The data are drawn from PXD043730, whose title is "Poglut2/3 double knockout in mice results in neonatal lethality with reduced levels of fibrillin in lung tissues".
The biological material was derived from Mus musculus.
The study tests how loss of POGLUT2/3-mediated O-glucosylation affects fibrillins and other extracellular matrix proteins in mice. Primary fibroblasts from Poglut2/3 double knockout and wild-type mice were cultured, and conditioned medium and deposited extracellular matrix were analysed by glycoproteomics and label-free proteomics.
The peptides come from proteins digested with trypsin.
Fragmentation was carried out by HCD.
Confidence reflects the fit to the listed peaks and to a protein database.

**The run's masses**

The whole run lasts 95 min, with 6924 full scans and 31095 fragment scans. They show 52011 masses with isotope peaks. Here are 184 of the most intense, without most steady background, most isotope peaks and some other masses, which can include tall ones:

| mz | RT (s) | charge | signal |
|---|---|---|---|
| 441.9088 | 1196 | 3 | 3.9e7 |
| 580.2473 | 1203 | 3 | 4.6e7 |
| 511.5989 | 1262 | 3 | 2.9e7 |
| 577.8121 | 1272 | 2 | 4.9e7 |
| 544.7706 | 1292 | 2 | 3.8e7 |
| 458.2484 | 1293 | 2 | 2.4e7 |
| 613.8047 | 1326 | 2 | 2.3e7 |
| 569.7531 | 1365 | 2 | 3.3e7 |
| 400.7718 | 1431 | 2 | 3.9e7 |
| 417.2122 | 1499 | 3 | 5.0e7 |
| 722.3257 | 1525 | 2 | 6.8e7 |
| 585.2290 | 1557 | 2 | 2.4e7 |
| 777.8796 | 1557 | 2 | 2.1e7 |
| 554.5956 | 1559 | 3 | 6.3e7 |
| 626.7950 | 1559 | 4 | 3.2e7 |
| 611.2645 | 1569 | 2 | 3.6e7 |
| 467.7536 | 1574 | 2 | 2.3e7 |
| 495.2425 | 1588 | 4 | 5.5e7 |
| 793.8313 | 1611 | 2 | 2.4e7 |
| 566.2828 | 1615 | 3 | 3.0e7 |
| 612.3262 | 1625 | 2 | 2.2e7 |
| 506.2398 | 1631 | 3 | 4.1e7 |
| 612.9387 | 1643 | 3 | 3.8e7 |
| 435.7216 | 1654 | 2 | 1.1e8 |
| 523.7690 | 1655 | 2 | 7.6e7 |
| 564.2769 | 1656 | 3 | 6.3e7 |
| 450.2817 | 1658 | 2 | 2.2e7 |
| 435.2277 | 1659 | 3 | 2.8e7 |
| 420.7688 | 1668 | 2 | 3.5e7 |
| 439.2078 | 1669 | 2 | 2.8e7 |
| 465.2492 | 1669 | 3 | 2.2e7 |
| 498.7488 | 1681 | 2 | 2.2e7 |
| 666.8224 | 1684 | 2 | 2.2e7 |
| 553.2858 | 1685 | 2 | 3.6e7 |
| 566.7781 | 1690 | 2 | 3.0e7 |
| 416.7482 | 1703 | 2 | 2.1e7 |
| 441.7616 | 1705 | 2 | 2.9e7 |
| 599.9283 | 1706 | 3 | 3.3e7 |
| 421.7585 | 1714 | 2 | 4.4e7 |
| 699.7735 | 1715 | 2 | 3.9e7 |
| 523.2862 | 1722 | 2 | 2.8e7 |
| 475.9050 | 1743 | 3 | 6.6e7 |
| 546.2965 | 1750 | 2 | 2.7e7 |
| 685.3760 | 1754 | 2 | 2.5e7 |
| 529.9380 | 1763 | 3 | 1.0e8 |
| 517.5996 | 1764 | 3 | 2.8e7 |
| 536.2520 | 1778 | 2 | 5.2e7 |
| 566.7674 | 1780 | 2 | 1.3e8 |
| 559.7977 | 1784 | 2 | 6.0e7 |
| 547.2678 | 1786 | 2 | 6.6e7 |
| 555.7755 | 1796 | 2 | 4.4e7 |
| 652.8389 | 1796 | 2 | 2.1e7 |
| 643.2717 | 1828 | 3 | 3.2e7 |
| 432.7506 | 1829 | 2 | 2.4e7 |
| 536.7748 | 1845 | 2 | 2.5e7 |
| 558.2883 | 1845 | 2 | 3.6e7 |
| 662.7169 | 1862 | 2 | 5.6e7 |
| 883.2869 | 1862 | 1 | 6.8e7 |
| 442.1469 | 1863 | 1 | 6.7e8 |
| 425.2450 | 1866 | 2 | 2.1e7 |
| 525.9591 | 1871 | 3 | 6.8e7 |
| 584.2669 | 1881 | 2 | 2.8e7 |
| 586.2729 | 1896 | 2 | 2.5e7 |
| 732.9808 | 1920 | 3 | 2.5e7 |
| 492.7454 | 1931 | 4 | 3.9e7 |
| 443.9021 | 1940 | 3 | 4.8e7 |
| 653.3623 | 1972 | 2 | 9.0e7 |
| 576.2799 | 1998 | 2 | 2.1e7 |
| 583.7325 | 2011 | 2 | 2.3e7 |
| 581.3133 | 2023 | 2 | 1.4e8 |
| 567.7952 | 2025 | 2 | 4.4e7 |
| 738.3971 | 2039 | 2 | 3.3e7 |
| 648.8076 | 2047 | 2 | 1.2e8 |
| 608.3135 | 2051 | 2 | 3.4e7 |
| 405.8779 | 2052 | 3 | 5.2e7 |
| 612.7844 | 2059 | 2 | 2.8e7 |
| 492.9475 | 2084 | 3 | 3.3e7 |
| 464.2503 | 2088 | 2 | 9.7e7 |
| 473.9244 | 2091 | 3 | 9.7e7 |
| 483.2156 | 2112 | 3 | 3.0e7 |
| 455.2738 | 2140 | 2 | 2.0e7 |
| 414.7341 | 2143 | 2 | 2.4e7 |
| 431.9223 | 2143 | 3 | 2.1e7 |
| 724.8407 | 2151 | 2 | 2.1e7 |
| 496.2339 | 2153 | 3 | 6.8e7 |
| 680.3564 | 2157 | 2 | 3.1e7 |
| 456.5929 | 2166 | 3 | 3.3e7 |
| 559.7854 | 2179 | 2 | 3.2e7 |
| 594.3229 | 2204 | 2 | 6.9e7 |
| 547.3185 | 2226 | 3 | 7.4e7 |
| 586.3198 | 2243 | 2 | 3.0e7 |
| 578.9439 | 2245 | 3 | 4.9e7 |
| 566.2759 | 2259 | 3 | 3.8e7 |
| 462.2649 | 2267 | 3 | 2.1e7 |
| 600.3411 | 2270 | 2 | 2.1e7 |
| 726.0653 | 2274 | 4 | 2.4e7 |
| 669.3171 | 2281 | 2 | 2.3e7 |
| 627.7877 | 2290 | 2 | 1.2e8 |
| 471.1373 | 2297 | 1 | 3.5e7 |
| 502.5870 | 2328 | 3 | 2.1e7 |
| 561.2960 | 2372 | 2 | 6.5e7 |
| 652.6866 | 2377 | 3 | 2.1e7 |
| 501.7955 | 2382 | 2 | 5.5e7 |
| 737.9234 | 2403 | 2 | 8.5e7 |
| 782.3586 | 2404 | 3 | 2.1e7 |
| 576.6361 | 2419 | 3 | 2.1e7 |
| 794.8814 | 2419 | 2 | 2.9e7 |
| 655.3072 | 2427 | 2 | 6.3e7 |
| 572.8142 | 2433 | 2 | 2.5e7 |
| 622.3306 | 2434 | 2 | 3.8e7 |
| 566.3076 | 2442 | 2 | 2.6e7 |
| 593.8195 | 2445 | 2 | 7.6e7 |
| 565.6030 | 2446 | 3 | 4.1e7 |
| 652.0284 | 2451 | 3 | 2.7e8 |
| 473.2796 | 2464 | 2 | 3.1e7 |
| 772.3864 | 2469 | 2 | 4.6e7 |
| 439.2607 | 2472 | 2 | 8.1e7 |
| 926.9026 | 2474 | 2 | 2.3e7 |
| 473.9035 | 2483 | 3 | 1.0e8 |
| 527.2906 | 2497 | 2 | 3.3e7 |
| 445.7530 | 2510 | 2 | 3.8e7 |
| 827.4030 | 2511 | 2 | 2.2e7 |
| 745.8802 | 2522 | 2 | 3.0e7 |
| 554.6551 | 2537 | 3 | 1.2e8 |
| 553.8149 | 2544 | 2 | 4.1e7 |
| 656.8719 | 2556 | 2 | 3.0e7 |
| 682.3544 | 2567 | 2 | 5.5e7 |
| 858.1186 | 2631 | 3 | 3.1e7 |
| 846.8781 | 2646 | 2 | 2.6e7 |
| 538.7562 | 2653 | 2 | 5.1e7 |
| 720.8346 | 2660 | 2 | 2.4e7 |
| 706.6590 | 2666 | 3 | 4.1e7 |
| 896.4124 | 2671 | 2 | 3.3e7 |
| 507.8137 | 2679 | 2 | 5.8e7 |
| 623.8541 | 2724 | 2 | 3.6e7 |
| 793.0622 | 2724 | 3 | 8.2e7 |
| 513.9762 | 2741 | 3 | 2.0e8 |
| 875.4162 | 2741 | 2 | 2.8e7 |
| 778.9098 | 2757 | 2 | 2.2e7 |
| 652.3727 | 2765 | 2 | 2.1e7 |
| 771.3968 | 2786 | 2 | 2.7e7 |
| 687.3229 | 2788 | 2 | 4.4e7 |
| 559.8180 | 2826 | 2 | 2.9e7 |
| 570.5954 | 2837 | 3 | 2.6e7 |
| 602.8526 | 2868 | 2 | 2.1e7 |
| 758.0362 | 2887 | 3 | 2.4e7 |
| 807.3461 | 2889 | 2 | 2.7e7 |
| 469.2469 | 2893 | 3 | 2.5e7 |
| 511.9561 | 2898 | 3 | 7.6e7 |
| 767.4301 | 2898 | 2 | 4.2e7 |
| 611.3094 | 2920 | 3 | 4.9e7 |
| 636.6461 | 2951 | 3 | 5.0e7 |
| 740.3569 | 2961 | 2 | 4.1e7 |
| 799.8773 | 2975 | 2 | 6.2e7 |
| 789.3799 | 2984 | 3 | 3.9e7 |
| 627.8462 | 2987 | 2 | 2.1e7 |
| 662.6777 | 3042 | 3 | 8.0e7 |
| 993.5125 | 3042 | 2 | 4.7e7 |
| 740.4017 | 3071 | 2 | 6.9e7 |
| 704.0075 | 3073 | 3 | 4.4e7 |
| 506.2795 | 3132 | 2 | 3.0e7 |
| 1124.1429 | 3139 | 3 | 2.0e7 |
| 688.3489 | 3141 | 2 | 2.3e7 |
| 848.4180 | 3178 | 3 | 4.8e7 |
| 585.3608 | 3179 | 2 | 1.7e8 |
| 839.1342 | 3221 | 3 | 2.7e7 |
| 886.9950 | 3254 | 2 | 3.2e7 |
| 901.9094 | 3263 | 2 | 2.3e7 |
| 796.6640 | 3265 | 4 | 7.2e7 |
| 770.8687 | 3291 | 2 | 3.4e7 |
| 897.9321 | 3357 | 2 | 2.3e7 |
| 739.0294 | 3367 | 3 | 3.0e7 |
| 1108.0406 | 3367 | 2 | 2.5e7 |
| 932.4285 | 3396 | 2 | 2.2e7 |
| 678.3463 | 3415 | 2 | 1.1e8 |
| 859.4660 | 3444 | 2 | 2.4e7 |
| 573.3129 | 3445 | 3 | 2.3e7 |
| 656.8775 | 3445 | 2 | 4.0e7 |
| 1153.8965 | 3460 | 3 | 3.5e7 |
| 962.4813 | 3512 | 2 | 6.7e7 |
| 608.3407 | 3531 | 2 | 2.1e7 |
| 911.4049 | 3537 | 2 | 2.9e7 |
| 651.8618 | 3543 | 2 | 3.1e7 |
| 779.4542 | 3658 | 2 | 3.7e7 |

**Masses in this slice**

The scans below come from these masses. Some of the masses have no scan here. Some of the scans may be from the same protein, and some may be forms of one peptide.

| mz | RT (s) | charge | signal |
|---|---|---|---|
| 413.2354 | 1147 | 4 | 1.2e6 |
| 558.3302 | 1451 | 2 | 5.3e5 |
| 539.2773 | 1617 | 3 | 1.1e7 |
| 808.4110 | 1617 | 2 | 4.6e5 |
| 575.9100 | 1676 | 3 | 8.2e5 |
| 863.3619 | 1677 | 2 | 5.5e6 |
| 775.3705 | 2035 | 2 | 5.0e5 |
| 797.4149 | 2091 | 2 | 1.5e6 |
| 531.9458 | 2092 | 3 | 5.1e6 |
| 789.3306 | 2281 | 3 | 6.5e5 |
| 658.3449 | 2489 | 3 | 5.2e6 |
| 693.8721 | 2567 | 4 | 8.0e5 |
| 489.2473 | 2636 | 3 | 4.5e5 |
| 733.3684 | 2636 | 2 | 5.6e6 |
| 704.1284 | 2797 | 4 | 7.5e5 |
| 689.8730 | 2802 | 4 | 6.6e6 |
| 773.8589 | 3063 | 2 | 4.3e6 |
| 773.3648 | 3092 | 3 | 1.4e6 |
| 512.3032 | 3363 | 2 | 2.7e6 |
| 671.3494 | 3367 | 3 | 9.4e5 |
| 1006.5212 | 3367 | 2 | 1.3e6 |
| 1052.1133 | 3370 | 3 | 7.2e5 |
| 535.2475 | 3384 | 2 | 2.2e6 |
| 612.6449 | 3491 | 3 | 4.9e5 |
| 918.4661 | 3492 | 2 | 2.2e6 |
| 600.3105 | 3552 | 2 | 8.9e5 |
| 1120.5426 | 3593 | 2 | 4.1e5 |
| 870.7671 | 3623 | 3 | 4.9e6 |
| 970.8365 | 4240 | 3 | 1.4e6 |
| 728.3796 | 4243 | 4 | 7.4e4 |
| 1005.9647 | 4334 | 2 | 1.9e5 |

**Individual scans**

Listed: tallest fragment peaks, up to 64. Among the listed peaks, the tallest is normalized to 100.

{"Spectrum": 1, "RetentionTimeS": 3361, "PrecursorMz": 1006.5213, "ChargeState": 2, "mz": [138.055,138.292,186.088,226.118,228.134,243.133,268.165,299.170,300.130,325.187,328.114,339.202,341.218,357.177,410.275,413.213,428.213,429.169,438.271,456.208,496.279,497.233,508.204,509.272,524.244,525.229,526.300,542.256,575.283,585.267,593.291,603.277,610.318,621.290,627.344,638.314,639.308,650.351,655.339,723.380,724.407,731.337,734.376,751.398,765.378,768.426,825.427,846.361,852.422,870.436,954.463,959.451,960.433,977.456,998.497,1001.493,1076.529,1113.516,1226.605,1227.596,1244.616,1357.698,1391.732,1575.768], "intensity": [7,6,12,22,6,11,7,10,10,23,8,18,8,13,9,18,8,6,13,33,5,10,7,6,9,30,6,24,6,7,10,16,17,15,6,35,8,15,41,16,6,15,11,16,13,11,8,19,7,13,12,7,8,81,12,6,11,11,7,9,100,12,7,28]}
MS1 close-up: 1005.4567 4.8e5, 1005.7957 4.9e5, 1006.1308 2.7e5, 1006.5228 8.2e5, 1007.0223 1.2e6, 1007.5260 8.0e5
Assigned peaks:
186.088 int. NA
228.134 int. NL
243.133 b2
268.165 int. PAV
299.170 int. ANL
300.130 int. NAN
328.114 int. PDD
341.218 int. NLI
357.177 b3
413.213 int. NANL
428.213 b4
429.169 int. ENAN
438.271 int. NLIP
456.208 int. PDDK
524.244 b5-H2O
525.229 b5-NH3
542.256 b5
603.277 int. PDDKF
627.344 a6
638.314 b6-NH3
650.351 y5
655.339 b6
731.337 int. PDDKFQ
751.398 b7-NH3
765.378 y6
768.426 b7
959.451 y8-H2O
960.433 y8-NH3
977.456 y8
1076.529 y9
1226.605 y11-H2O
1227.596 y11-NH3
1244.616 y11
1357.698 y12
Possible identities:
* IENANLIPAVPDDKFQDL - 99%
Source protein: Thrombospondin-1 (Thbs1, P35441)

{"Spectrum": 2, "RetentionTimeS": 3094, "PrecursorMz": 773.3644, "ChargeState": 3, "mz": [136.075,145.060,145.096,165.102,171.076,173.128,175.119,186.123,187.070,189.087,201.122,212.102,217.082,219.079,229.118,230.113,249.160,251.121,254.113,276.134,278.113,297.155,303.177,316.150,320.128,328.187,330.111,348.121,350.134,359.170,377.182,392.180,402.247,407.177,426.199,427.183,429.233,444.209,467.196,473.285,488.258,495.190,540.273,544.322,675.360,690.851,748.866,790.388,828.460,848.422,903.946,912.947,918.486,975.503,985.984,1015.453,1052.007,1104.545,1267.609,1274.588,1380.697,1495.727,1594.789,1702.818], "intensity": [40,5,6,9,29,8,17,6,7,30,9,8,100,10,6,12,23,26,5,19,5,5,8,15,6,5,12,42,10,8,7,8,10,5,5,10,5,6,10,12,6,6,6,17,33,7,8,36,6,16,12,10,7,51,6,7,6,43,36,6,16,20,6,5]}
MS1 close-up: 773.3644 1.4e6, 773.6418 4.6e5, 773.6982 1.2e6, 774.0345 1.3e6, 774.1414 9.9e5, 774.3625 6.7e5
Assigned peaks:
136.075 Imm-Y
173.128 int. TV-CO
175.119 y1
186.123 int. GK
187.070 int. EG
189.087 a2
201.122 int. TV
212.102 int. QT-H2O
217.082 b2
229.118 int. DL
230.113 int. QT
276.134 int. FQ
303.177 y2
316.150 int. TVD
320.128 a3
328.187 int. VDL
330.111 b3-H2O
348.121 b3
350.134 int. YEG
359.170 int. FQT-H2O
377.182 int. FQT
392.180 int. DLY
402.247 y3
407.177 int. MFQ
429.233 int. TVDL
444.209 int. QTVD
467.196 a4
473.285 y4
488.258 y9++
495.190 b4
544.322 y5
675.360 y6
690.851 y12++
790.388 y7
848.422 y15++
903.946 y16-NH3++
918.486 y8
975.503 y9
985.984 y17++
1104.545 y10
1267.609 y11
1380.697 y12
1495.727 y13
1594.789 y14
Possible identities:
* TDMFQTVDLYEGKDMAAVQR - 99%
Source protein: Transgelin (Tagln, P37804)

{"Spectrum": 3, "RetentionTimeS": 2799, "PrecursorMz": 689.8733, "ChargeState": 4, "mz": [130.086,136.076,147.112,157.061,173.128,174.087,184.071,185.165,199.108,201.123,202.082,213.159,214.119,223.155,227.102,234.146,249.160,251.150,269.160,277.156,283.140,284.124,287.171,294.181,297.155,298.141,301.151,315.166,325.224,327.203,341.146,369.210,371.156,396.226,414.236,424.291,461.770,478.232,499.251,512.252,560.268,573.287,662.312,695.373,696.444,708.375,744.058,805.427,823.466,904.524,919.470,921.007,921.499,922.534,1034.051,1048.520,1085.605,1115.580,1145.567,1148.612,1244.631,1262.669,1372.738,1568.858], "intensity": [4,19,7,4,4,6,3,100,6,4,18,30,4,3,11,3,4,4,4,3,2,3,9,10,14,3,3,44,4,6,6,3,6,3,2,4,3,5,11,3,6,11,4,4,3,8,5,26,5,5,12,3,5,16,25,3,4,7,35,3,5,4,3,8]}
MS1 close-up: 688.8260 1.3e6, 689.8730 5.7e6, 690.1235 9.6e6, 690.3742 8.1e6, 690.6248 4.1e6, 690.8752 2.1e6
Assigned peaks:
130.086 y1-NH3
136.076 Imm-Y
147.112 y1
173.128 int. SL-CO
174.087 int. NS-CO
184.071 int. NS-H2O
185.165 a2
199.108 int. PE-CO
201.123 int. SL
202.082 int. NS
213.159 b2
214.119 int. VN
227.102 int. PE
277.156 y2-NH3
283.140 int. VNS-H2O
284.124 int. PEG
294.181 y2
297.155 y5-H2O++
301.151 int. VNS
315.166 int. NSL
325.224 int. KPV
327.203 b3
341.146 int. PEN
371.156 int. PEGS
396.226 b4-H2O
414.236 b4
424.291 int. PVKV
478.232 int. NSLY
499.251 int. PEGSK
512.252 int. PPSMV
573.287 y10++
708.375 y6
744.058 y20+++
805.427 y7
919.470 y8
921.007 y17++
1034.051 y19++
1048.520 y9
1115.580 y20++
1145.567 y10
1244.631 y11
1372.738 y12
1568.858 y14
Possible identities:
* LVNSLYPEGSKPVKVPENPPSMVFK - 99%
Source protein: Transgelin (Tagln, P37804)

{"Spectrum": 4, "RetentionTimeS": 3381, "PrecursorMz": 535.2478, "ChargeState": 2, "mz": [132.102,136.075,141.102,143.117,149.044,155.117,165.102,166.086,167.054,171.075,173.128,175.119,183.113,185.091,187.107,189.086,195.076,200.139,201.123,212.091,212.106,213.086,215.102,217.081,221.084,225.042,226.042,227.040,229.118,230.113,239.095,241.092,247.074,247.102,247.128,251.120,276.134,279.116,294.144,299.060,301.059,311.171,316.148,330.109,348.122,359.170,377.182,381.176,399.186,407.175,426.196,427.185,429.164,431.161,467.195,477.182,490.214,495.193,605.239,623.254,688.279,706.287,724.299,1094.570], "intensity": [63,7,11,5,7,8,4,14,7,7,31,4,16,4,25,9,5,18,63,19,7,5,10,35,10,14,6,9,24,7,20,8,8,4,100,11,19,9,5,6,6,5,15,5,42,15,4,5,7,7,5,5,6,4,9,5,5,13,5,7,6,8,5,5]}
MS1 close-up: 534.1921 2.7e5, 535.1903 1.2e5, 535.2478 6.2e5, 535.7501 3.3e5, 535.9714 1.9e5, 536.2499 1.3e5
Compared with scan 2, this peptide measures about 1248.59 Da lighter. The peaks in common include that scan's b2, b3 and b4. Moved by the same mass: that scan's y12 to 132.102 (y1 here).
Assigned peaks:
132.102 y1
189.086 a2
217.081 b2
229.118 y2-H2O
247.128 y2
316.148 int. TVD
330.109 b3-H2O
348.122 b3
359.170 int. FQT-H2O
377.182 int. FQT
407.175 int. MFQ
467.195 a4
477.182 b4-H2O
495.193 b4
605.239 b5-H2O
623.254 b5
706.287 b6-H2O
724.299 b6
Possible identities:
* TDMFQTVDL - 99%
Source protein: Transgelin (Tagln, P37804)

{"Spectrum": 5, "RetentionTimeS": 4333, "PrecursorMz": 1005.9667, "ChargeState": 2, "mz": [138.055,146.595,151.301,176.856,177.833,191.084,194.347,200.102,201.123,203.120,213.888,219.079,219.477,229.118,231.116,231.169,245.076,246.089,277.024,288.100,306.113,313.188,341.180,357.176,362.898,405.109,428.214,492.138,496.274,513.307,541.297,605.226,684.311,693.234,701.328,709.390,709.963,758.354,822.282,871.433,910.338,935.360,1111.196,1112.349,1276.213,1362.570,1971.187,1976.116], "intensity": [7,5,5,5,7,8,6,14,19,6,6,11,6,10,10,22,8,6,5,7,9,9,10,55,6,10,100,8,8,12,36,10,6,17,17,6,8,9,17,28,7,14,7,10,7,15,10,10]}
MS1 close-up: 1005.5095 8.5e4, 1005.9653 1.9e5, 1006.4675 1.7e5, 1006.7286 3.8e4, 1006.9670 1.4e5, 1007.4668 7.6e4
Assigned peaks:
191.084 int. SM-CO
200.102 int. QA
201.123 a2
203.120 int. MV-CO
219.079 int. SM
229.118 b2
231.116 int. MV
231.169 y2
245.076 int. DE
288.100 int. SSM-H2O
306.113 int. SSM
313.188 int. LQA
357.176 b3
405.109 int. C[+57.0215]DE
428.214 b4
492.138 int. SC[+57.0215]DE
541.297 b5
701.328 b6
758.354 b7
871.433 b8
1362.570 b12
Possible identities:
* DLQAIC[+57.0215]GLSC[+57.0215]DELSSMVL - 99%
Source protein: Thrombospondin-1 (Thbs1, P35441)

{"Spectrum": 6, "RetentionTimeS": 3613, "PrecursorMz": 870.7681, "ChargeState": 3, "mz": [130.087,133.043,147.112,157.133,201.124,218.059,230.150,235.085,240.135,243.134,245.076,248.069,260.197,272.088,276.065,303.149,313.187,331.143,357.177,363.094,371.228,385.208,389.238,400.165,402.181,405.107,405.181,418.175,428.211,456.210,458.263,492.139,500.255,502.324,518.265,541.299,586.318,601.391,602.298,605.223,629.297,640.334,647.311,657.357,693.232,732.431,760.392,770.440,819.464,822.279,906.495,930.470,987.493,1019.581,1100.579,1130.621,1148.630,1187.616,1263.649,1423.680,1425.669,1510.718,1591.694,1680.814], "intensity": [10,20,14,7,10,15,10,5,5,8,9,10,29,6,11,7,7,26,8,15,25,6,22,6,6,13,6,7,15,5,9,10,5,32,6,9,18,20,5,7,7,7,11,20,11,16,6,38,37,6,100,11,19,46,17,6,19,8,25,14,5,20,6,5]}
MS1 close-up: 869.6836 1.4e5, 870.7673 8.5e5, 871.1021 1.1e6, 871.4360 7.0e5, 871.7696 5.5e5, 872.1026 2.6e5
Assigned peaks:
130.087 y1-NH3
133.043 Imm-C(cam)
147.112 y1
201.124 int. LS
218.059 int. C[+57.0215]G
230.150 b2
243.134 int. EL
245.076 int. DE
248.069 int. SC[+57.0215]
260.197 y2
276.065 int. C[+57.0215]D
313.187 int. LQA
331.143 int. IC[+57.0215]G
357.177 int. DLQ
363.094 int. SC[+57.0215]D
371.228 y3-H2O
389.238 y3
402.181 int. AIC[+57.0215]G
405.107 int. C[+57.0215]DE
405.181 int. SSMV
418.175 int. C[+57.0215]GLS
428.211 int. DLQA
458.263 b4
492.139 int. SC[+57.0215]DE
502.324 y4
586.318 b5
601.391 y5
640.334 b6-NH3
657.357 b6
732.431 y6
770.440 b7
819.464 y7
906.495 y8
930.470 b8
987.493 b9
1019.581 y9
1100.579 b10
1130.621 y10-H2O
1148.630 y10
1187.616 b11
1263.649 y11
1423.680 y12
1510.718 y13
1591.694 b14
1680.814 y15
Possible identities:
* TKDLQAIC[+57.0215]GLSC[+57.0215]DELSSMVLELK - 99%
Source protein: Thrombospondin-1 (Thbs1, P35441)

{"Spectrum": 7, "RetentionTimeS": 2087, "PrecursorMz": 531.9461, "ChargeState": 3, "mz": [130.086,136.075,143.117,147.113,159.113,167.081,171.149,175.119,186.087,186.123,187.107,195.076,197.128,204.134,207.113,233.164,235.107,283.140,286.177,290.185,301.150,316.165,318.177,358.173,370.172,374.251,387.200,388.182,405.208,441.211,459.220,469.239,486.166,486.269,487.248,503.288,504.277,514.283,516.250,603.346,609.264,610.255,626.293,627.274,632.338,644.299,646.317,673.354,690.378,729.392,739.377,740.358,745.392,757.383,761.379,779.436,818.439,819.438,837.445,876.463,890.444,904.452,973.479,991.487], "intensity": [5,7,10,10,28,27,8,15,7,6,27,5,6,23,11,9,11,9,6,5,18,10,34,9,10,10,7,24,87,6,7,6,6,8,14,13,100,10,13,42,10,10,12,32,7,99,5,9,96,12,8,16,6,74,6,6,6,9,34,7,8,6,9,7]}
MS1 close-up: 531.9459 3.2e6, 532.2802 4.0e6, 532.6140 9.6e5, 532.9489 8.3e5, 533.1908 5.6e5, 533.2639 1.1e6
Assigned peaks:
130.086 y1-NH3
147.113 y1
186.087 int. GQ
186.123 y2-H2O
187.107 y2-NH3
204.134 y2
207.113 int. FS-CO
235.107 int. FS
286.177 int. SVV
301.150 y3-NH3
318.177 y3
358.173 b3
387.200 y4-H2O
388.182 y4-NH3
405.208 y4
441.211 b4-H2O
459.220 b4
486.269 y5-H2O
487.248 y5-NH3
504.277 y5
603.346 y6
626.293 b6-H2O
627.274 b6-NH3
644.299 b6
673.354 y7-NH3
690.378 y7
729.392 a7
739.377 b7-H2O
740.358 b7-NH3
757.383 b7
819.438 y8-H2O
837.445 y8
876.463 a8
904.452 b8
973.479 b9-H2O
991.487 b9
Possible identities:
* KDNTGQIFSVVSNGK - 99%
Source protein: Thrombospondin-1 (Thbs1, P35441)

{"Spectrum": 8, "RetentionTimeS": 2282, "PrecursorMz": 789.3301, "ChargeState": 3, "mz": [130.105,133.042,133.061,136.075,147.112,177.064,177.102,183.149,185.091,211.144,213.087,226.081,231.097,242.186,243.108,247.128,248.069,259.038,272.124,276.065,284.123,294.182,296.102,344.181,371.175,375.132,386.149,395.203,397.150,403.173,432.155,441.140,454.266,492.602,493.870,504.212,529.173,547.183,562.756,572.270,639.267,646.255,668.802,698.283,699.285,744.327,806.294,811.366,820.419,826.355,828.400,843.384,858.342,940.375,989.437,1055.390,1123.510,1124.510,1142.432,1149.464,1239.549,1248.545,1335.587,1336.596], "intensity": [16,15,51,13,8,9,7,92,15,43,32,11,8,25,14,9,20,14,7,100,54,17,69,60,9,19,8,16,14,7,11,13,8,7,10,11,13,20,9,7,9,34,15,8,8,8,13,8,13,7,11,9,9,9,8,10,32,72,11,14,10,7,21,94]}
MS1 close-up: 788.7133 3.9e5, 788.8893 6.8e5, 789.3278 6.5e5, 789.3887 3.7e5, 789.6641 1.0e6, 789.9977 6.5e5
Assigned peaks:
133.042 Imm-C(cam)
247.128 y2
248.069 a2
272.124 int. VGD
276.065 b2
344.181 y3
371.175 int. C[+57.0215]PI
375.132 b3
403.173 int. C[+57.0215]NK
432.155 b4
504.212 y4
529.173 b5-H2O
547.183 b5
646.255 b6
858.342 b8-H2O
989.437 y8
1149.464 y9
1248.545 y10
Possible identities:
* DC[+57.0215]VGDVTENQVC[+57.0215]NKQDC[+57.0215]PID - 99%
Source protein: Thrombospondin-1 (Thbs1, P35441)

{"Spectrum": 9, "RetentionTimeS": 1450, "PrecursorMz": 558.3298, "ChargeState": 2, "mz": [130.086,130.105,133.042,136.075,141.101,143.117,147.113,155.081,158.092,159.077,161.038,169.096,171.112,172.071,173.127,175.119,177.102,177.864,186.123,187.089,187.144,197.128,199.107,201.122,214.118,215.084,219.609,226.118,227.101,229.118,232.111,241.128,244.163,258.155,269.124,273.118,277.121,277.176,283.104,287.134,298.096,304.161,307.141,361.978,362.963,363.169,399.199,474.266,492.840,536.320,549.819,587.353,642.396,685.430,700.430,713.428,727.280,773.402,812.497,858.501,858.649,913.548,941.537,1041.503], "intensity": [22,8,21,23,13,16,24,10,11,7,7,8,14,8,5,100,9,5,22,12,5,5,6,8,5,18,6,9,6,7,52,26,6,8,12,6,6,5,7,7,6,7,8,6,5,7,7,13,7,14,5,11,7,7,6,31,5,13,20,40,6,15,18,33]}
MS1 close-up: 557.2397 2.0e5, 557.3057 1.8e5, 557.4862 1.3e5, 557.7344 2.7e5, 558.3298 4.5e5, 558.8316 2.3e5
Assigned peaks:
158.092 y1-NH3
175.119 y1
241.128 b2-NH3
258.155 b2
287.134 y2-NH3
304.161 y2
399.199 b4-NH3
474.266 y4
549.819 precursor-NH3++
587.353 y5
642.396 b6
685.430 a7
700.430 y6
713.428 b7
812.497 b8
858.501 y8
913.548 a9
941.537 b9
Possible identities:
* TRGTLLAVER - 99%
Source protein: Thrombospondin-1 (Thbs1, P35441)

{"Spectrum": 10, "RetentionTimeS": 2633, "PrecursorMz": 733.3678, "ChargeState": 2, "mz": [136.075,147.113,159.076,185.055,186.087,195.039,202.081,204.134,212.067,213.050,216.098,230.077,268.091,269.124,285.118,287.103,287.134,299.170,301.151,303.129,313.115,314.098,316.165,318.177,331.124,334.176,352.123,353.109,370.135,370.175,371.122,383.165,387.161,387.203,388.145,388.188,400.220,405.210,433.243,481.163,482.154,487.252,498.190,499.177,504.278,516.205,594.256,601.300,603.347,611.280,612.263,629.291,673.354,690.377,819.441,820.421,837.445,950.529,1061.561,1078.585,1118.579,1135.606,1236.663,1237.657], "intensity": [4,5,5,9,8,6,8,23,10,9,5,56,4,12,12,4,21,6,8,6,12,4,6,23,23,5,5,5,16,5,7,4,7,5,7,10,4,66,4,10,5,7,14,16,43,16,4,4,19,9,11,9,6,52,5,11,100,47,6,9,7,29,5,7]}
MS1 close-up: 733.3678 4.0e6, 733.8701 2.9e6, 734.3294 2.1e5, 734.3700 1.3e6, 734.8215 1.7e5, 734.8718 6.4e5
Relative to scan 7, this peptide measures about 128.10 Da lighter. The peaks in common include scan 7's y1, y2, y3, y4, y5, y6, y7 and y8. Shifted by that mass: that scan's b3 to 230.077 (b2 here), b4 to 331.124 (b3 here), b6 to 516.205 (b5 here), b7 to 629.291 (b6 here).
Assigned peaks:
147.113 y1
159.076 int. TG
186.087 int. GQ
202.081 a2
204.134 y2
212.067 b2-H2O
213.050 b2-NH3
216.098 int. NT
230.077 b2
269.124 int. TGQ-H2O
287.134 int. TGQ
299.170 int. GQI
301.151 y3-NH3
303.129 a3
313.115 b3-H2O
314.098 b3-NH3
316.165 int. FSV-H2O
318.177 y3
331.124 b3
334.176 int. FSV
370.135 b4-H2O
371.122 b4-NH3
387.203 y4-H2O
388.145 b4
400.220 int. TGQI
405.210 y4
433.243 int. FSVV
487.252 y5-NH3
498.190 b5-H2O
499.177 b5-NH3
504.278 y5
516.205 b5
603.347 y6
611.280 b6-H2O
612.263 b6-NH3
629.291 b6
673.354 y7-NH3
690.377 y7
819.441 y8-H2O
820.421 y8-NH3
837.445 y8
950.529 y9
1061.561 y10-NH3
1078.585 y10
1118.579 y11-NH3
1135.606 y11
1236.663 y12
1237.657 y12 isotope
Possible identities:
* DNTGQIFSVVSNGK - 99%
Source protein: Thrombospondin-1 (Thbs1, P35441)

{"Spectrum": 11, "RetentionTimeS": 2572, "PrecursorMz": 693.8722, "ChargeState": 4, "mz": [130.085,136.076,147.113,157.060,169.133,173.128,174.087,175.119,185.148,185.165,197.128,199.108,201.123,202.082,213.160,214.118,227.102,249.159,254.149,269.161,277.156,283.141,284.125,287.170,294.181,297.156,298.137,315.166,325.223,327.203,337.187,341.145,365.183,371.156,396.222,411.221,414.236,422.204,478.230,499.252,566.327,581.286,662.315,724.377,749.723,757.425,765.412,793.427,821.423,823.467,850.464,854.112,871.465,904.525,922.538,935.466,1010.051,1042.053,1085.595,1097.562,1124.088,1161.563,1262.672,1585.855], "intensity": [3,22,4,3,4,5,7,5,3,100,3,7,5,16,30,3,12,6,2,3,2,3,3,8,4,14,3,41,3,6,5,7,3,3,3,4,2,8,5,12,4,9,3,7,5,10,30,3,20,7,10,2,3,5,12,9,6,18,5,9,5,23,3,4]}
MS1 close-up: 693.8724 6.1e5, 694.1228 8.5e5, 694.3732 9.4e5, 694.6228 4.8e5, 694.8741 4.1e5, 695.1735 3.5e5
Relative to scan 3, the neutral mass is about 16.00 Da heavier. Recurring here: scan 3's b2, b3, b4, y1 and y2. Shifted by that mass, divided by the ion's charge: that scan's y6 to 724.377, y7 to 821.423, y8 to 935.466, y10 to 1161.563, y10++ to 581.286.
Assigned peaks:
130.085 y1-NH3
136.076 Imm-Y
147.113 y1
173.128 int. SL-CO
174.087 int. NS-CO
185.165 a2
197.128 y3++
199.108 int. PE-CO
201.123 int. SL
202.082 int. NS
213.160 b2
214.118 int. VN
227.102 int. PE
277.156 y2-NH3
284.125 int. PEG
294.181 y2
297.156 int. NSL-H2O
315.166 int. NSL
325.223 int. KPV
327.203 b3
341.145 int. PEN
371.156 int. PEGS
396.222 b4-H2O
411.221 y7++
414.236 b4
478.230 int. NSLY
499.252 int. PEGSK
581.286 y10++
724.377 y6
757.425 y7-CH4SO
821.423 y7
854.112 y23+++
871.465 y8-CH4SO
935.466 y8
1010.051 y19-CH4SO++
1042.053 y19++
1097.562 y10-CH4SO
1161.563 y10
Possible identities:
* LVNSLYPEGSKPVKVPENPPSM[+15.9949]VFK - 90%
Source protein: Transgelin (Tagln, P37804)

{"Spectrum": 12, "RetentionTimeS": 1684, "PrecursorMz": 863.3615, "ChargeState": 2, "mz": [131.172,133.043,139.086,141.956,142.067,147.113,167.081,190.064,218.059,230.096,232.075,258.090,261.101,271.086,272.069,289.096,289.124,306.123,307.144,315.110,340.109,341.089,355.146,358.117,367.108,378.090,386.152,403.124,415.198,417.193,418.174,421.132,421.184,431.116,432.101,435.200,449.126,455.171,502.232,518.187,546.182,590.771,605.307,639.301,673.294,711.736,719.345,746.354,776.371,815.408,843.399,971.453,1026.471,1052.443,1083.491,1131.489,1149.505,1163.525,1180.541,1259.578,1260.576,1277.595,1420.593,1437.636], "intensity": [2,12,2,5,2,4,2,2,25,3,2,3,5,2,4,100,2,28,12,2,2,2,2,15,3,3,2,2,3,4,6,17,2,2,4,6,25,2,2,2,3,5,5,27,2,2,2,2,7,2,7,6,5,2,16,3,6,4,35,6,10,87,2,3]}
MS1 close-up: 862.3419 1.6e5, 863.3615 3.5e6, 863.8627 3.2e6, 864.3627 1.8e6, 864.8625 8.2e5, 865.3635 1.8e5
Assigned peaks:
133.043 a1
147.113 y1
190.064 a2
218.059 b2
230.096 int. C[+57.0215]P-CO
232.075 int. AC[+57.0215]
258.090 int. C[+57.0215]P
261.101 a3
271.086 b3-H2O
289.096 b3
307.144 y2
355.146 int. C[+57.0215]PP
415.198 int. PPGY
417.193 y3-H2O
418.174 y3-NH3
421.132 a4
431.116 b4-H2O
435.200 y3
449.126 b4
502.232 int. PPGYS
518.187 a5
546.182 b5
590.771 y11++
605.307 y5
639.301 y12++
719.345 y6
776.371 y7
1026.471 y9
1083.491 y10
1163.525 y11-NH3
1180.541 y11
1259.578 y12-H2O
1260.576 y12-NH3
1277.595 y12
1420.593 y13-NH3
1437.636 y13
Possible identities:
* C[+57.0215]GAC[+57.0215]PPGYSGNGIQC[+57.0215]K - 99%
Source protein: Thrombospondin-1 (Thbs1, P35441)

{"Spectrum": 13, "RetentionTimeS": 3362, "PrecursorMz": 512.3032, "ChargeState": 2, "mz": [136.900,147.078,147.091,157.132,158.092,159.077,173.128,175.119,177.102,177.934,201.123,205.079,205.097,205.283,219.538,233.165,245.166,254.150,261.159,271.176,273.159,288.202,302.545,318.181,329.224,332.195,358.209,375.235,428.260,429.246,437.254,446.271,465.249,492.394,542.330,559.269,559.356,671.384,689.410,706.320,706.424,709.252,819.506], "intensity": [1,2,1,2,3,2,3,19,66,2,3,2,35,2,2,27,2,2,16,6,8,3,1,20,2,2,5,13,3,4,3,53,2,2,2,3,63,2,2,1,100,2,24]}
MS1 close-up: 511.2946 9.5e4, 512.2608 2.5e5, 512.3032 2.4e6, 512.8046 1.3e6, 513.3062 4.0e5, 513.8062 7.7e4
Assigned peaks:
158.092 y1-NH3
159.077 int. AS
173.128 int. SL-CO
175.119 y1
177.102 a2
201.123 int. SL
205.097 b2
233.165 int. FI-CO
261.159 int. FI
271.176 y2-NH3
288.202 y2
318.181 b3
332.195 int. FLA
358.209 y3-NH3
375.235 y3
428.260 y4-H2O
429.246 y4-NH3
437.254 a4
446.271 y4
465.249 b4
542.330 y5-NH3
559.356 y5
706.424 y6
819.506 y7
Possible identities:
* GFIFLASLR - 99%
Source protein: Thrombospondin-1 (Thbs1, P35441)

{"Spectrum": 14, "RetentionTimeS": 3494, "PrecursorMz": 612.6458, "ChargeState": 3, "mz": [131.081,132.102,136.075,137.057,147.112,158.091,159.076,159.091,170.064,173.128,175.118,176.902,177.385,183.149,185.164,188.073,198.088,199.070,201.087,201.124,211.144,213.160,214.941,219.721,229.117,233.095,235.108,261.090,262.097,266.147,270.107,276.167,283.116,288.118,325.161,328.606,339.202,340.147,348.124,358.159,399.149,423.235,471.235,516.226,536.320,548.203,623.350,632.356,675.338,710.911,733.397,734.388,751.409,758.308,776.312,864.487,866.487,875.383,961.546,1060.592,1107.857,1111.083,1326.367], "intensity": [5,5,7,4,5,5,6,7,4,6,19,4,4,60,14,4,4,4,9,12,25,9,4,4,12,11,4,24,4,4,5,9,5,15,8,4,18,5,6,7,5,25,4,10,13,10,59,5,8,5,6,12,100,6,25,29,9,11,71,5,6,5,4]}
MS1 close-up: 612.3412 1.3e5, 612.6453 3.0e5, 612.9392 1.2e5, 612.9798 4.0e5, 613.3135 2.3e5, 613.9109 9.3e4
Assigned peaks:
131.081 int. SA-CO
158.091 y1-NH3
159.076 int. SA
173.128 int. SI-CO
175.118 y1
183.149 int. PI-CO
201.087 int. AE
201.124 int. SI
211.144 int. PI
229.117 int. LD
233.095 a2
261.090 b2
270.107 int. ESA-H2O
276.167 y2
288.118 int. ESA
339.202 int. PIQ
340.147 int. ELD-H2O
348.124 b3
358.159 int. ELD
423.235 y3
536.320 y4
548.203 b5
623.350 y5
733.397 y6-H2O
734.388 y6-NH3
751.409 y6
758.308 b7-H2O
776.312 b7
864.487 y7
875.383 b8
961.546 y8
Possible identities:
* MESAELDVPIQSIFTR - 99%
Source protein: Thrombospondin-1 (Thbs1, P35441)

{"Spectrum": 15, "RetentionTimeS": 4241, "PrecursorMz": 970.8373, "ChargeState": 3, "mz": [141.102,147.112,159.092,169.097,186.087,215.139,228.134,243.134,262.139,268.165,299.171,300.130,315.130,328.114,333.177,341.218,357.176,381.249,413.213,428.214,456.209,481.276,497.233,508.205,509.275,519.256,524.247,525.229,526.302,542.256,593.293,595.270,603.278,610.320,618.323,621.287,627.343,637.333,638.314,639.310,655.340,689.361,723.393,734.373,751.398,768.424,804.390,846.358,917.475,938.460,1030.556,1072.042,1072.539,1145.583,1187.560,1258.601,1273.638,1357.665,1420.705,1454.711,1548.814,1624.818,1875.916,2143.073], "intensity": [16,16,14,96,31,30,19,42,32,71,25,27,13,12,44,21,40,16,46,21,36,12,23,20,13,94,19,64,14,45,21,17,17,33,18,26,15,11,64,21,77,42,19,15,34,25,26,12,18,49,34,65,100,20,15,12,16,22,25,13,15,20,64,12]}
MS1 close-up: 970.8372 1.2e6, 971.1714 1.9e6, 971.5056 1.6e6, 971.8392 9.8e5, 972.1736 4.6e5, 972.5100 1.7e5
Relative to scan 1, this peptide measures about 898.46 Da heavier. Recurring here: that scan's b2, b3, b4, b5, b6 and b7. Shifted by that mass: that scan's y5 to 1548.814 (y13 here), y8 to 1875.916 (y16 here), y11 to 2143.073 (y19 here).
Assigned peaks:
141.102 int. PA-CO
147.112 y1
159.092 Imm-W
169.097 int. PA
186.087 int. NA
215.139 a2
228.134 int. NL
243.134 b2
262.139 y2
268.165 int. PAV
299.171 int. ANL
300.130 int. NAN
315.130 int. ENA
328.114 int. PDD
333.177 y3
341.218 int. NLI
357.176 b3
381.249 int. IPAV
413.213 int. NANL
428.214 b4
456.209 int. PDDK
519.256 y4
524.247 b5-H2O
525.229 b5-NH3
542.256 b5
595.270 int. PAVPDD
603.278 int. PDDKF
618.323 y5
627.343 a6
638.314 b6-NH3
655.340 b6
689.361 y6
751.398 b7-NH3
768.424 b7
804.390 y7
917.475 y8
938.460 y16++
1030.556 y9
1072.042 y19++
1072.539 y19++ isotope
1145.583 y10
1273.638 y11
1420.705 y12
1548.814 y13
1875.916 y16
2143.073 y19
Possible identities:
* IENANLIPAVPDDKFQDLLDAVWADK - 99%
Source protein: Thrombospondin-1 (Thbs1, P35441)

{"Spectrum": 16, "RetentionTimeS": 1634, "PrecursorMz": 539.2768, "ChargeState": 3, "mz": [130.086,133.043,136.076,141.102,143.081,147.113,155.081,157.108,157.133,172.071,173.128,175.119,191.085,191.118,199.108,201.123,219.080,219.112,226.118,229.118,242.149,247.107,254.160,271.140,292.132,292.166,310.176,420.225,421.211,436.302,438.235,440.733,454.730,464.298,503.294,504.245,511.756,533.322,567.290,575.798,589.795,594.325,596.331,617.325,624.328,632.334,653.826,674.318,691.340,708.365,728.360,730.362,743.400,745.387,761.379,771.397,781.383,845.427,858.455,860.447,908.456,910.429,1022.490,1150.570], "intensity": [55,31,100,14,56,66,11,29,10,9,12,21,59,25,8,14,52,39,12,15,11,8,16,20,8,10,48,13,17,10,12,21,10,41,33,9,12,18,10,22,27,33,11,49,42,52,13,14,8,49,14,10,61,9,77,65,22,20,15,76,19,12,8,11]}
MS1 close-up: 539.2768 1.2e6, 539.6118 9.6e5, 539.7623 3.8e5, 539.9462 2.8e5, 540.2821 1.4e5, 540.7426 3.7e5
Assigned peaks:
130.086 y1-NH3
133.043 Imm-C(cam)
136.076 Imm-Y
147.113 y1
254.160 b2
271.140 int. NGV
292.166 y2-H2O
310.176 y2
420.225 y3-H2O
421.211 y3-NH3
436.302 a4
438.235 y3
454.730 b7++
464.298 b4
511.756 b8++
589.795 b10++
594.325 y5
596.331 a5
624.328 b5
653.826 b11++
691.340 y6-NH3
708.365 y6
730.362 y12++
743.400 a6
771.397 b6
845.427 y7
908.456 b7
1022.490 b8
Possible identities:
* RPPLC[+57.0215]FHNGVQYK - 99%
Source protein: Thrombospondin-1 (Thbs1, P35441)

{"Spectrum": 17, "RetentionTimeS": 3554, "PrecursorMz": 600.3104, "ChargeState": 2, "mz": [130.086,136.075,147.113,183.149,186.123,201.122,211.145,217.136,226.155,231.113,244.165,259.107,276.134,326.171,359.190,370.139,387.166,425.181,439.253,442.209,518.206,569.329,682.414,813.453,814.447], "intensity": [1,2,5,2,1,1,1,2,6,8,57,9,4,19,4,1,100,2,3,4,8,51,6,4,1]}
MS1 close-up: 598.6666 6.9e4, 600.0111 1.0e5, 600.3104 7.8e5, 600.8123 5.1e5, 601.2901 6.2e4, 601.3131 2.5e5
Assigned peaks:
130.086 y1-NH3
147.113 y1
183.149 int. IP-CO
211.145 int. IP
226.155 y2-H2O
231.113 a2
244.165 y2
259.107 b2
276.134 int. FQ
326.171 int. PLD
359.190 y3
370.139 b3-NH3
387.166 b3
439.253 int. IPLD
518.206 b4
569.329 y5
682.414 y6
813.453 y7
Possible identities:
* [-17.0265]-QFQMIPLDPK - 99%
Source protein: a variant or close relative of Thrombospondin-1 (Thbs1, P35441)

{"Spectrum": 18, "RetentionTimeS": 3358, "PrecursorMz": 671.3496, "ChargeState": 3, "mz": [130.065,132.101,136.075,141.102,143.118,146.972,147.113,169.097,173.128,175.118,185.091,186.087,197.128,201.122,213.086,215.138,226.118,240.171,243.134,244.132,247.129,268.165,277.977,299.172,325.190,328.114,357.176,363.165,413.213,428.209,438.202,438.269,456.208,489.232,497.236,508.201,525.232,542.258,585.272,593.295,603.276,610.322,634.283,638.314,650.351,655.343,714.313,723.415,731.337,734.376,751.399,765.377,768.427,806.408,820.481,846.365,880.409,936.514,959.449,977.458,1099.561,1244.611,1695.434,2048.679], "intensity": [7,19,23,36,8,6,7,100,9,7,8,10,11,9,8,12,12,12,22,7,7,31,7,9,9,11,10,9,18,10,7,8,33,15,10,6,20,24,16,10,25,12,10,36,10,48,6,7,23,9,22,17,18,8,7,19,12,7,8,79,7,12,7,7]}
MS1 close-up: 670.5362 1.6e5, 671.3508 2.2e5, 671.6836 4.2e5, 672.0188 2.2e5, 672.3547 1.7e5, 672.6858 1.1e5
The same neutral mass as scan 1, in a different charge state and at about the same time. The peaks in common include that scan's b4, b5, b6, b7, y5, y6, y8 and y11.
Assigned peaks:
132.101 y1
141.102 int. PA-CO
169.097 int. PA
185.091 int. PD-CO
186.087 int. NA
197.128 int. VP
213.086 int. PD
215.138 a2
243.134 b2
247.129 y2
268.165 int. PAV
299.172 int. ANL
328.114 int. PDD
357.176 b3
413.213 int. NANL
428.209 b4
438.269 int. NLIP
456.208 int. PDDK
489.232 y8++
525.232 b5-NH3
542.258 b5
603.276 int. PDDKF
638.314 b6-NH3
650.351 y5
655.343 b6
731.337 int. PDDKFQ
751.399 b7-NH3
765.377 y6
768.427 b7
880.409 y7
936.514 b9
959.449 y8-H2O
977.458 y8
1244.611 y11
Possible identities:
* IENANLIPAVPDDKFQDL - 99%
Source protein: Thrombospondin-1 (Thbs1, P35441)

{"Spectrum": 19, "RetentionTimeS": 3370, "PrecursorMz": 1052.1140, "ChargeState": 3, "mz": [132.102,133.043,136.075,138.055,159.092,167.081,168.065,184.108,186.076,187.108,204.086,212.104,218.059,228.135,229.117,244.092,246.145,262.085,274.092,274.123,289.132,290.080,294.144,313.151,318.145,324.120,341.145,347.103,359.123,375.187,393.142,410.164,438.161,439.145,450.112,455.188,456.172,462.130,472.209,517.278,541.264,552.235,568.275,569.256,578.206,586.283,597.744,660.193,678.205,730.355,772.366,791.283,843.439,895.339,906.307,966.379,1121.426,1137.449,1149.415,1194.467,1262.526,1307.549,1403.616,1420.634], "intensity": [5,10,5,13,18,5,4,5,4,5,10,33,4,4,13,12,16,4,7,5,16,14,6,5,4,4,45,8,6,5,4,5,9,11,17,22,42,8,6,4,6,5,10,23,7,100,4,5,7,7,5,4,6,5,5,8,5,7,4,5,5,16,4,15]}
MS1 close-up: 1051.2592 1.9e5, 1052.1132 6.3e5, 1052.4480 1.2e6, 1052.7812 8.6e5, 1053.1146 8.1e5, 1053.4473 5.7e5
Assigned peaks:
132.102 y1
133.043 a1
136.075 Imm-Y
159.092 Imm-W
184.108 int. PN-CO
212.104 int. PN
218.059 int. C[+57.0215]G
228.135 y2-H2O
229.117 y2-NH3
244.092 int. NE
246.145 y2
262.085 a2
274.123 int. IC[+57.0215]
289.132 int. C[+57.0215]K
290.080 b2
318.145 int. PGY
341.145 int. PNE
347.103 int. C[+57.0215]GE
375.187 y3
450.112 b3
455.188 int. PNEN
462.130 int. C[+57.0215]GED
472.209 y4-NH3
568.275 y5-H2O
569.256 y5-NH3
578.206 b4
586.283 y5
772.366 y6
895.339 b7
966.379 b8
1137.449 b10
1194.467 b11
1307.549 b12
1403.616 b13-NH3
1420.634 b13
Possible identities:
* C[+57.0215]EC[+57.0215]KPGYAGNGIIC[+57.0215]GEDTDLDGWPNENL - 99%
Source protein: Thrombospondin-1 (Thbs1, P35441)

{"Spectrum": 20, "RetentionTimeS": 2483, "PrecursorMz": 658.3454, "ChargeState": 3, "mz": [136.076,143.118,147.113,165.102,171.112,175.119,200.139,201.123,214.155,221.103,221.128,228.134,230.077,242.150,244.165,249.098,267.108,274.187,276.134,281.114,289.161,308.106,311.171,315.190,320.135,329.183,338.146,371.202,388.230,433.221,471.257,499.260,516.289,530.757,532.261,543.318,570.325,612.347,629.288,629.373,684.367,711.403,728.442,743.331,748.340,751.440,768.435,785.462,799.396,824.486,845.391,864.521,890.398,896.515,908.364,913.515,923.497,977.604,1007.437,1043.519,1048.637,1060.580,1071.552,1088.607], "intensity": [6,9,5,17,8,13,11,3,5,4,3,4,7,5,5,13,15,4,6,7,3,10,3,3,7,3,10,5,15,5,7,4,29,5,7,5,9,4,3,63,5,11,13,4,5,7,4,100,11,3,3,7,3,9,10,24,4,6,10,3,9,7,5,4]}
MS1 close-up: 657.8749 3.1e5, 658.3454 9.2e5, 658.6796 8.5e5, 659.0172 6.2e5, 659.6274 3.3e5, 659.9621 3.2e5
Assigned peaks:
143.118 a2
171.112 b2
175.119 y1
200.139 int. AK
214.155 int. LQ-CO
230.077 int. ND
242.150 int. LQ
274.187 y2
276.134 int. FQ
315.190 y5++
371.202 y3-NH3
388.230 y3
471.257 b5
499.260 y4-NH3
516.289 y4
530.757 b10++
570.325 b6
612.347 y5-NH3
629.373 y5
684.367 b7
728.442 y6
768.435 y7-NH3
785.462 y7
799.396 b8
913.515 y8
1060.580 y9
Possible identities:
* VAKGDVNDNFQGVLQNVR - 99%
Source protein: Thrombospondin-1 (Thbs1, P35441)
Likely co-fragmented peptide: EHALLAYTLGVK [z=2] - y1 147.113, b2 267.108, b3 338.146, y8 864.521, y9 977.604, y10 1048.637

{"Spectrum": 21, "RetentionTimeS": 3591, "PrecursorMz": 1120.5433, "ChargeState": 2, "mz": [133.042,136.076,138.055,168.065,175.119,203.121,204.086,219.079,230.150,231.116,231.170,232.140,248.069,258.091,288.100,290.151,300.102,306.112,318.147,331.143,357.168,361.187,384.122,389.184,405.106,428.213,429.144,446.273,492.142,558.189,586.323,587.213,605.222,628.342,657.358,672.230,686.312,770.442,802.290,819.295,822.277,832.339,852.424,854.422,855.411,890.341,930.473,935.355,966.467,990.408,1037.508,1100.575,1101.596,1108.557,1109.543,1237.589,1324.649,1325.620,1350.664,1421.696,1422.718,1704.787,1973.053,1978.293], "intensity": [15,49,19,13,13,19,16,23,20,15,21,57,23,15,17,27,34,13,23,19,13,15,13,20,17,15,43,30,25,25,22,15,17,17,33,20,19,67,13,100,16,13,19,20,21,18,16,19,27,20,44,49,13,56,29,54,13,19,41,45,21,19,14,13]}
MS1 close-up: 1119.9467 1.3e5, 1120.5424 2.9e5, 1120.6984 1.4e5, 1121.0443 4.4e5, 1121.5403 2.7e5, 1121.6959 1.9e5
Relative to scan 5, the neutral mass is about 229.15 Da heavier. The peaks in common include scan 5's y2. Moved by the same mass: scan 5's b3 to 586.323 (b5 here), b4 to 657.358 (b6 here), b5 to 770.442 (b7 here), b6 to 930.473 (b8 here), b8 to 1100.575 (b10 here).
Assigned peaks:
133.042 Imm-C(cam)
230.150 b2
231.170 y2
586.323 b5
657.358 b6
770.442 b7
930.473 b8
1100.575 b10
1704.787 b15
Possible identities:
* TKDLQAIC[+57.0215]GLSC[+57.0215]DELSSMVL - 85%
Source protein: Thrombospondin-1 (Thbs1, P35441)

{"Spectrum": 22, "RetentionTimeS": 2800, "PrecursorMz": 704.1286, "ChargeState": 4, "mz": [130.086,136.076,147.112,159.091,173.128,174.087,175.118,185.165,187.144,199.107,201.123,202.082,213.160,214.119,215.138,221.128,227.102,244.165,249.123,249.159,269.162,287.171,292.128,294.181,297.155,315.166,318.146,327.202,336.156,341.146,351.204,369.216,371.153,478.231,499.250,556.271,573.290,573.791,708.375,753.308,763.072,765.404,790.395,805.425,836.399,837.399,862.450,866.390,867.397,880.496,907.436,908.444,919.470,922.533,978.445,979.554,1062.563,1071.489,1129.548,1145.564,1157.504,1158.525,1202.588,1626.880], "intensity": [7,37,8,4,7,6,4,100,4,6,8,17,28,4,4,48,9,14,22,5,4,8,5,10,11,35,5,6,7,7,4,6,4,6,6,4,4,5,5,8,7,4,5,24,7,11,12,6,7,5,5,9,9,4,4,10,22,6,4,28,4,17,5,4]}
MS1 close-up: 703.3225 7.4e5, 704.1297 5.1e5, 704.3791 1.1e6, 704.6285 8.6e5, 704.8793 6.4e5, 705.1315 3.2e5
Assigned peaks:
130.086 y1-NH3
136.076 Imm-Y
147.112 y1
173.128 int. SL-CO
174.087 int. NS-CO
185.165 a2
199.107 int. PE-CO
201.123 int. SL
202.082 int. NS
213.160 b2
214.119 int. VN
227.102 int. PE
294.181 y2
297.155 y5-H2O++
315.166 int. NSL
318.146 int. SMV
327.202 b3
341.146 int. PEN
371.153 int. PEGS
478.231 int. NSLY
499.250 int. PEGSK
573.290 y10++
573.791 y10++ isotope
708.375 y6
763.072 y20+++
805.425 y7
919.470 y8
1062.563 y19++
1145.564 y10
Possible identities:
* LVNSLYPEGSKPVK[+57.0215]VPENPPSMVFK - 20%
* LVNSLYPEGSK[+57.0215]PVKVPENPPSMVFK - 15%
Source protein: Transgelin (Tagln, P37804), if the peptide is right

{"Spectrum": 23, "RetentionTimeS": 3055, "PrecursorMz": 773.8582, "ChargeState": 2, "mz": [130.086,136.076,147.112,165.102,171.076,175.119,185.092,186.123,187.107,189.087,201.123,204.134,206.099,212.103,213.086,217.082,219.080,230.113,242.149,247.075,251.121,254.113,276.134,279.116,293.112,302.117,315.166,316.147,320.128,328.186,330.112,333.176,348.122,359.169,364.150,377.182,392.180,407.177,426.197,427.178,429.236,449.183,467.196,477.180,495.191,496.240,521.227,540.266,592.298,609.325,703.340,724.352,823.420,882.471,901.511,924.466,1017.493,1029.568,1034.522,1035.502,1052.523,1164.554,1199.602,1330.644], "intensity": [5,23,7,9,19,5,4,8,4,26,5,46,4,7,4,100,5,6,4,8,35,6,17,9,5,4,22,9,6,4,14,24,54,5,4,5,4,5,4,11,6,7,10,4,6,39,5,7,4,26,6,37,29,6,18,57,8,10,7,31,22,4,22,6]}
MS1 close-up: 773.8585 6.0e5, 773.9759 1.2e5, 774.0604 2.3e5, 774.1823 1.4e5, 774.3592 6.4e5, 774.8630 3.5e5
Relative to scan 4, the neutral mass is about 477.22 Da heavier. Shared peaks include that scan's b2, b3 and b4. Moved by the same mass: scan 4's y1 to 609.325 (y5 here), y2 to 724.352 (y6 here).
Assigned peaks:
130.086 y1-NH3
136.076 Imm-Y
147.112 y1
186.123 y2-H2O
187.107 y2-NH3
189.087 a2
201.123 int. TV
204.134 y2
212.103 int. QT-H2O
217.082 b2
219.080 int. DM-CO
230.113 int. QT
247.075 int. DM
251.121 int. MF-CO
276.134 int. FQ
279.116 int. MF
293.112 int. YE
315.166 y3-H2O
316.147 y3-NH3
320.128 a3
328.186 int. VDL
330.112 b3-H2O
333.176 y3
348.122 b3
359.169 int. FQT-H2O
377.182 int. FQT
392.180 int. DLY
407.177 int. MFQ
429.236 int. TVDL
467.196 a4
477.180 b4-H2O
495.191 b4
496.240 y4
521.227 int. DLYE
592.298 y5-NH3
609.325 y5
724.352 y6
823.420 y7
924.466 y8
1034.522 y9-H2O
1035.502 y9-NH3
1052.523 y9
1199.602 y10
1330.644 y11
Possible identities:
* TDMFQTVDLYEGK - 99%
Source protein: Transgelin (Tagln, P37804)

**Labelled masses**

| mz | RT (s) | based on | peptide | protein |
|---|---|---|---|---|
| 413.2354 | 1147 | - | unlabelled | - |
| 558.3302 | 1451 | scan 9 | TRGTLLAVER | Thbs1 |
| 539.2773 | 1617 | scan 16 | RPPLC[+57.0215]FHNGVQYK | Thbs1 |
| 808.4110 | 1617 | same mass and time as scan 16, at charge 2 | RPPLC[+57.0215]FHNGVQYK | Thbs1 |
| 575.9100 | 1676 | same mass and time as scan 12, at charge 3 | C[+57.0215]GAC[+57.0215]PPGYSGNGIQC[+57.0215]K | Thbs1 |
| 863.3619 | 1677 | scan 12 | C[+57.0215]GAC[+57.0215]PPGYSGNGIQC[+57.0215]K | Thbs1 |
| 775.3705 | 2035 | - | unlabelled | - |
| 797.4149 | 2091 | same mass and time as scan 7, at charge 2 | KDNTGQIFSVVSNGK | Thbs1 |
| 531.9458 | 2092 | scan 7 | KDNTGQIFSVVSNGK | Thbs1 |
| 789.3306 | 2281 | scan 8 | DC[+57.0215]VGDVTENQVC[+57.0215]NKQDC[+57.0215]PID | Thbs1 |
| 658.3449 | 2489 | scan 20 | VAKGDVNDNFQGVLQNVR | Thbs1 |
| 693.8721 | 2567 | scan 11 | LVNSLYPEGSKPVKVPENPPSM[+15.9949]VFK | Tagln |
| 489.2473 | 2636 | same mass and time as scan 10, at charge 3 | DNTGQIFSVVSNGK | Thbs1 |
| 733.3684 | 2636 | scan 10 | DNTGQIFSVVSNGK | Thbs1 |
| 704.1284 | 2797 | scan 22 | LVNSLYPEGSKPVK[+57.0215]VPENPPSMVFK (only a guess) | Tagln, if the peptide is right |
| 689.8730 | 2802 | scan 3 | LVNSLYPEGSKPVKVPENPPSMVFK | Tagln |
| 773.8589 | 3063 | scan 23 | TDMFQTVDLYEGK | Tagln |
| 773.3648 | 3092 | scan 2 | TDMFQTVDLYEGKDMAAVQR | Tagln |
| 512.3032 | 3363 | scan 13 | GFIFLASLR | Thbs1 |
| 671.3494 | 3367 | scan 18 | IENANLIPAVPDDKFQDL | Thbs1 |
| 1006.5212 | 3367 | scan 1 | IENANLIPAVPDDKFQDL | Thbs1 |
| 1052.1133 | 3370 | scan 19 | C[+57.0215]EC[+57.0215]KPGYAGNGIIC[+57.0215]GEDTDLDGWPNENL | Thbs1 |
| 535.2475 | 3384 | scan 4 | TDMFQTVDL | Tagln |
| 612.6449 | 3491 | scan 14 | MESAELDVPIQSIFTR | Thbs1 |
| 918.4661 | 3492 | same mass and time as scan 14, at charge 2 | MESAELDVPIQSIFTR | Thbs1 |
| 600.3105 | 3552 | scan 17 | [-17.0265]-QFQMIPLDPK | a variant or close relative of Thbs1 |
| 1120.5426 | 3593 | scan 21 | TKDLQAIC[+57.0215]GLSC[+57.0215]DELSSMVL | Thbs1 |
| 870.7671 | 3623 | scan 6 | TKDLQAIC[+57.0215]GLSC[+57.0215]DELSSMVLELK | Thbs1 |
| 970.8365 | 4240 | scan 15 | IENANLIPAVPDDKFQDLLDAVWADK | Thbs1 |
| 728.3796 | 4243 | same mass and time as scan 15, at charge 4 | IENANLIPAVPDDKFQDLLDAVWADK | Thbs1 |
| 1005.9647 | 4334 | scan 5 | DLQAIC[+57.0215]GLSC[+57.0215]DELSSMVL | Thbs1 |

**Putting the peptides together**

- Scans 1, 5, 6, 7, 8, 9, 10, 12, 13, 14, 15, 16, 17, 18, 19, 20 and 21: 16 peptides of Thrombospondin-1 (Thbs1, P35441) or of its close relatives.
- Scans 2, 3, 4, 11 and 23: 4 peptides of Transgelin (Tagln, P37804). These scans cover residues 65-89 and 109-128 of its 201 residues. Scan 22 may belong here too.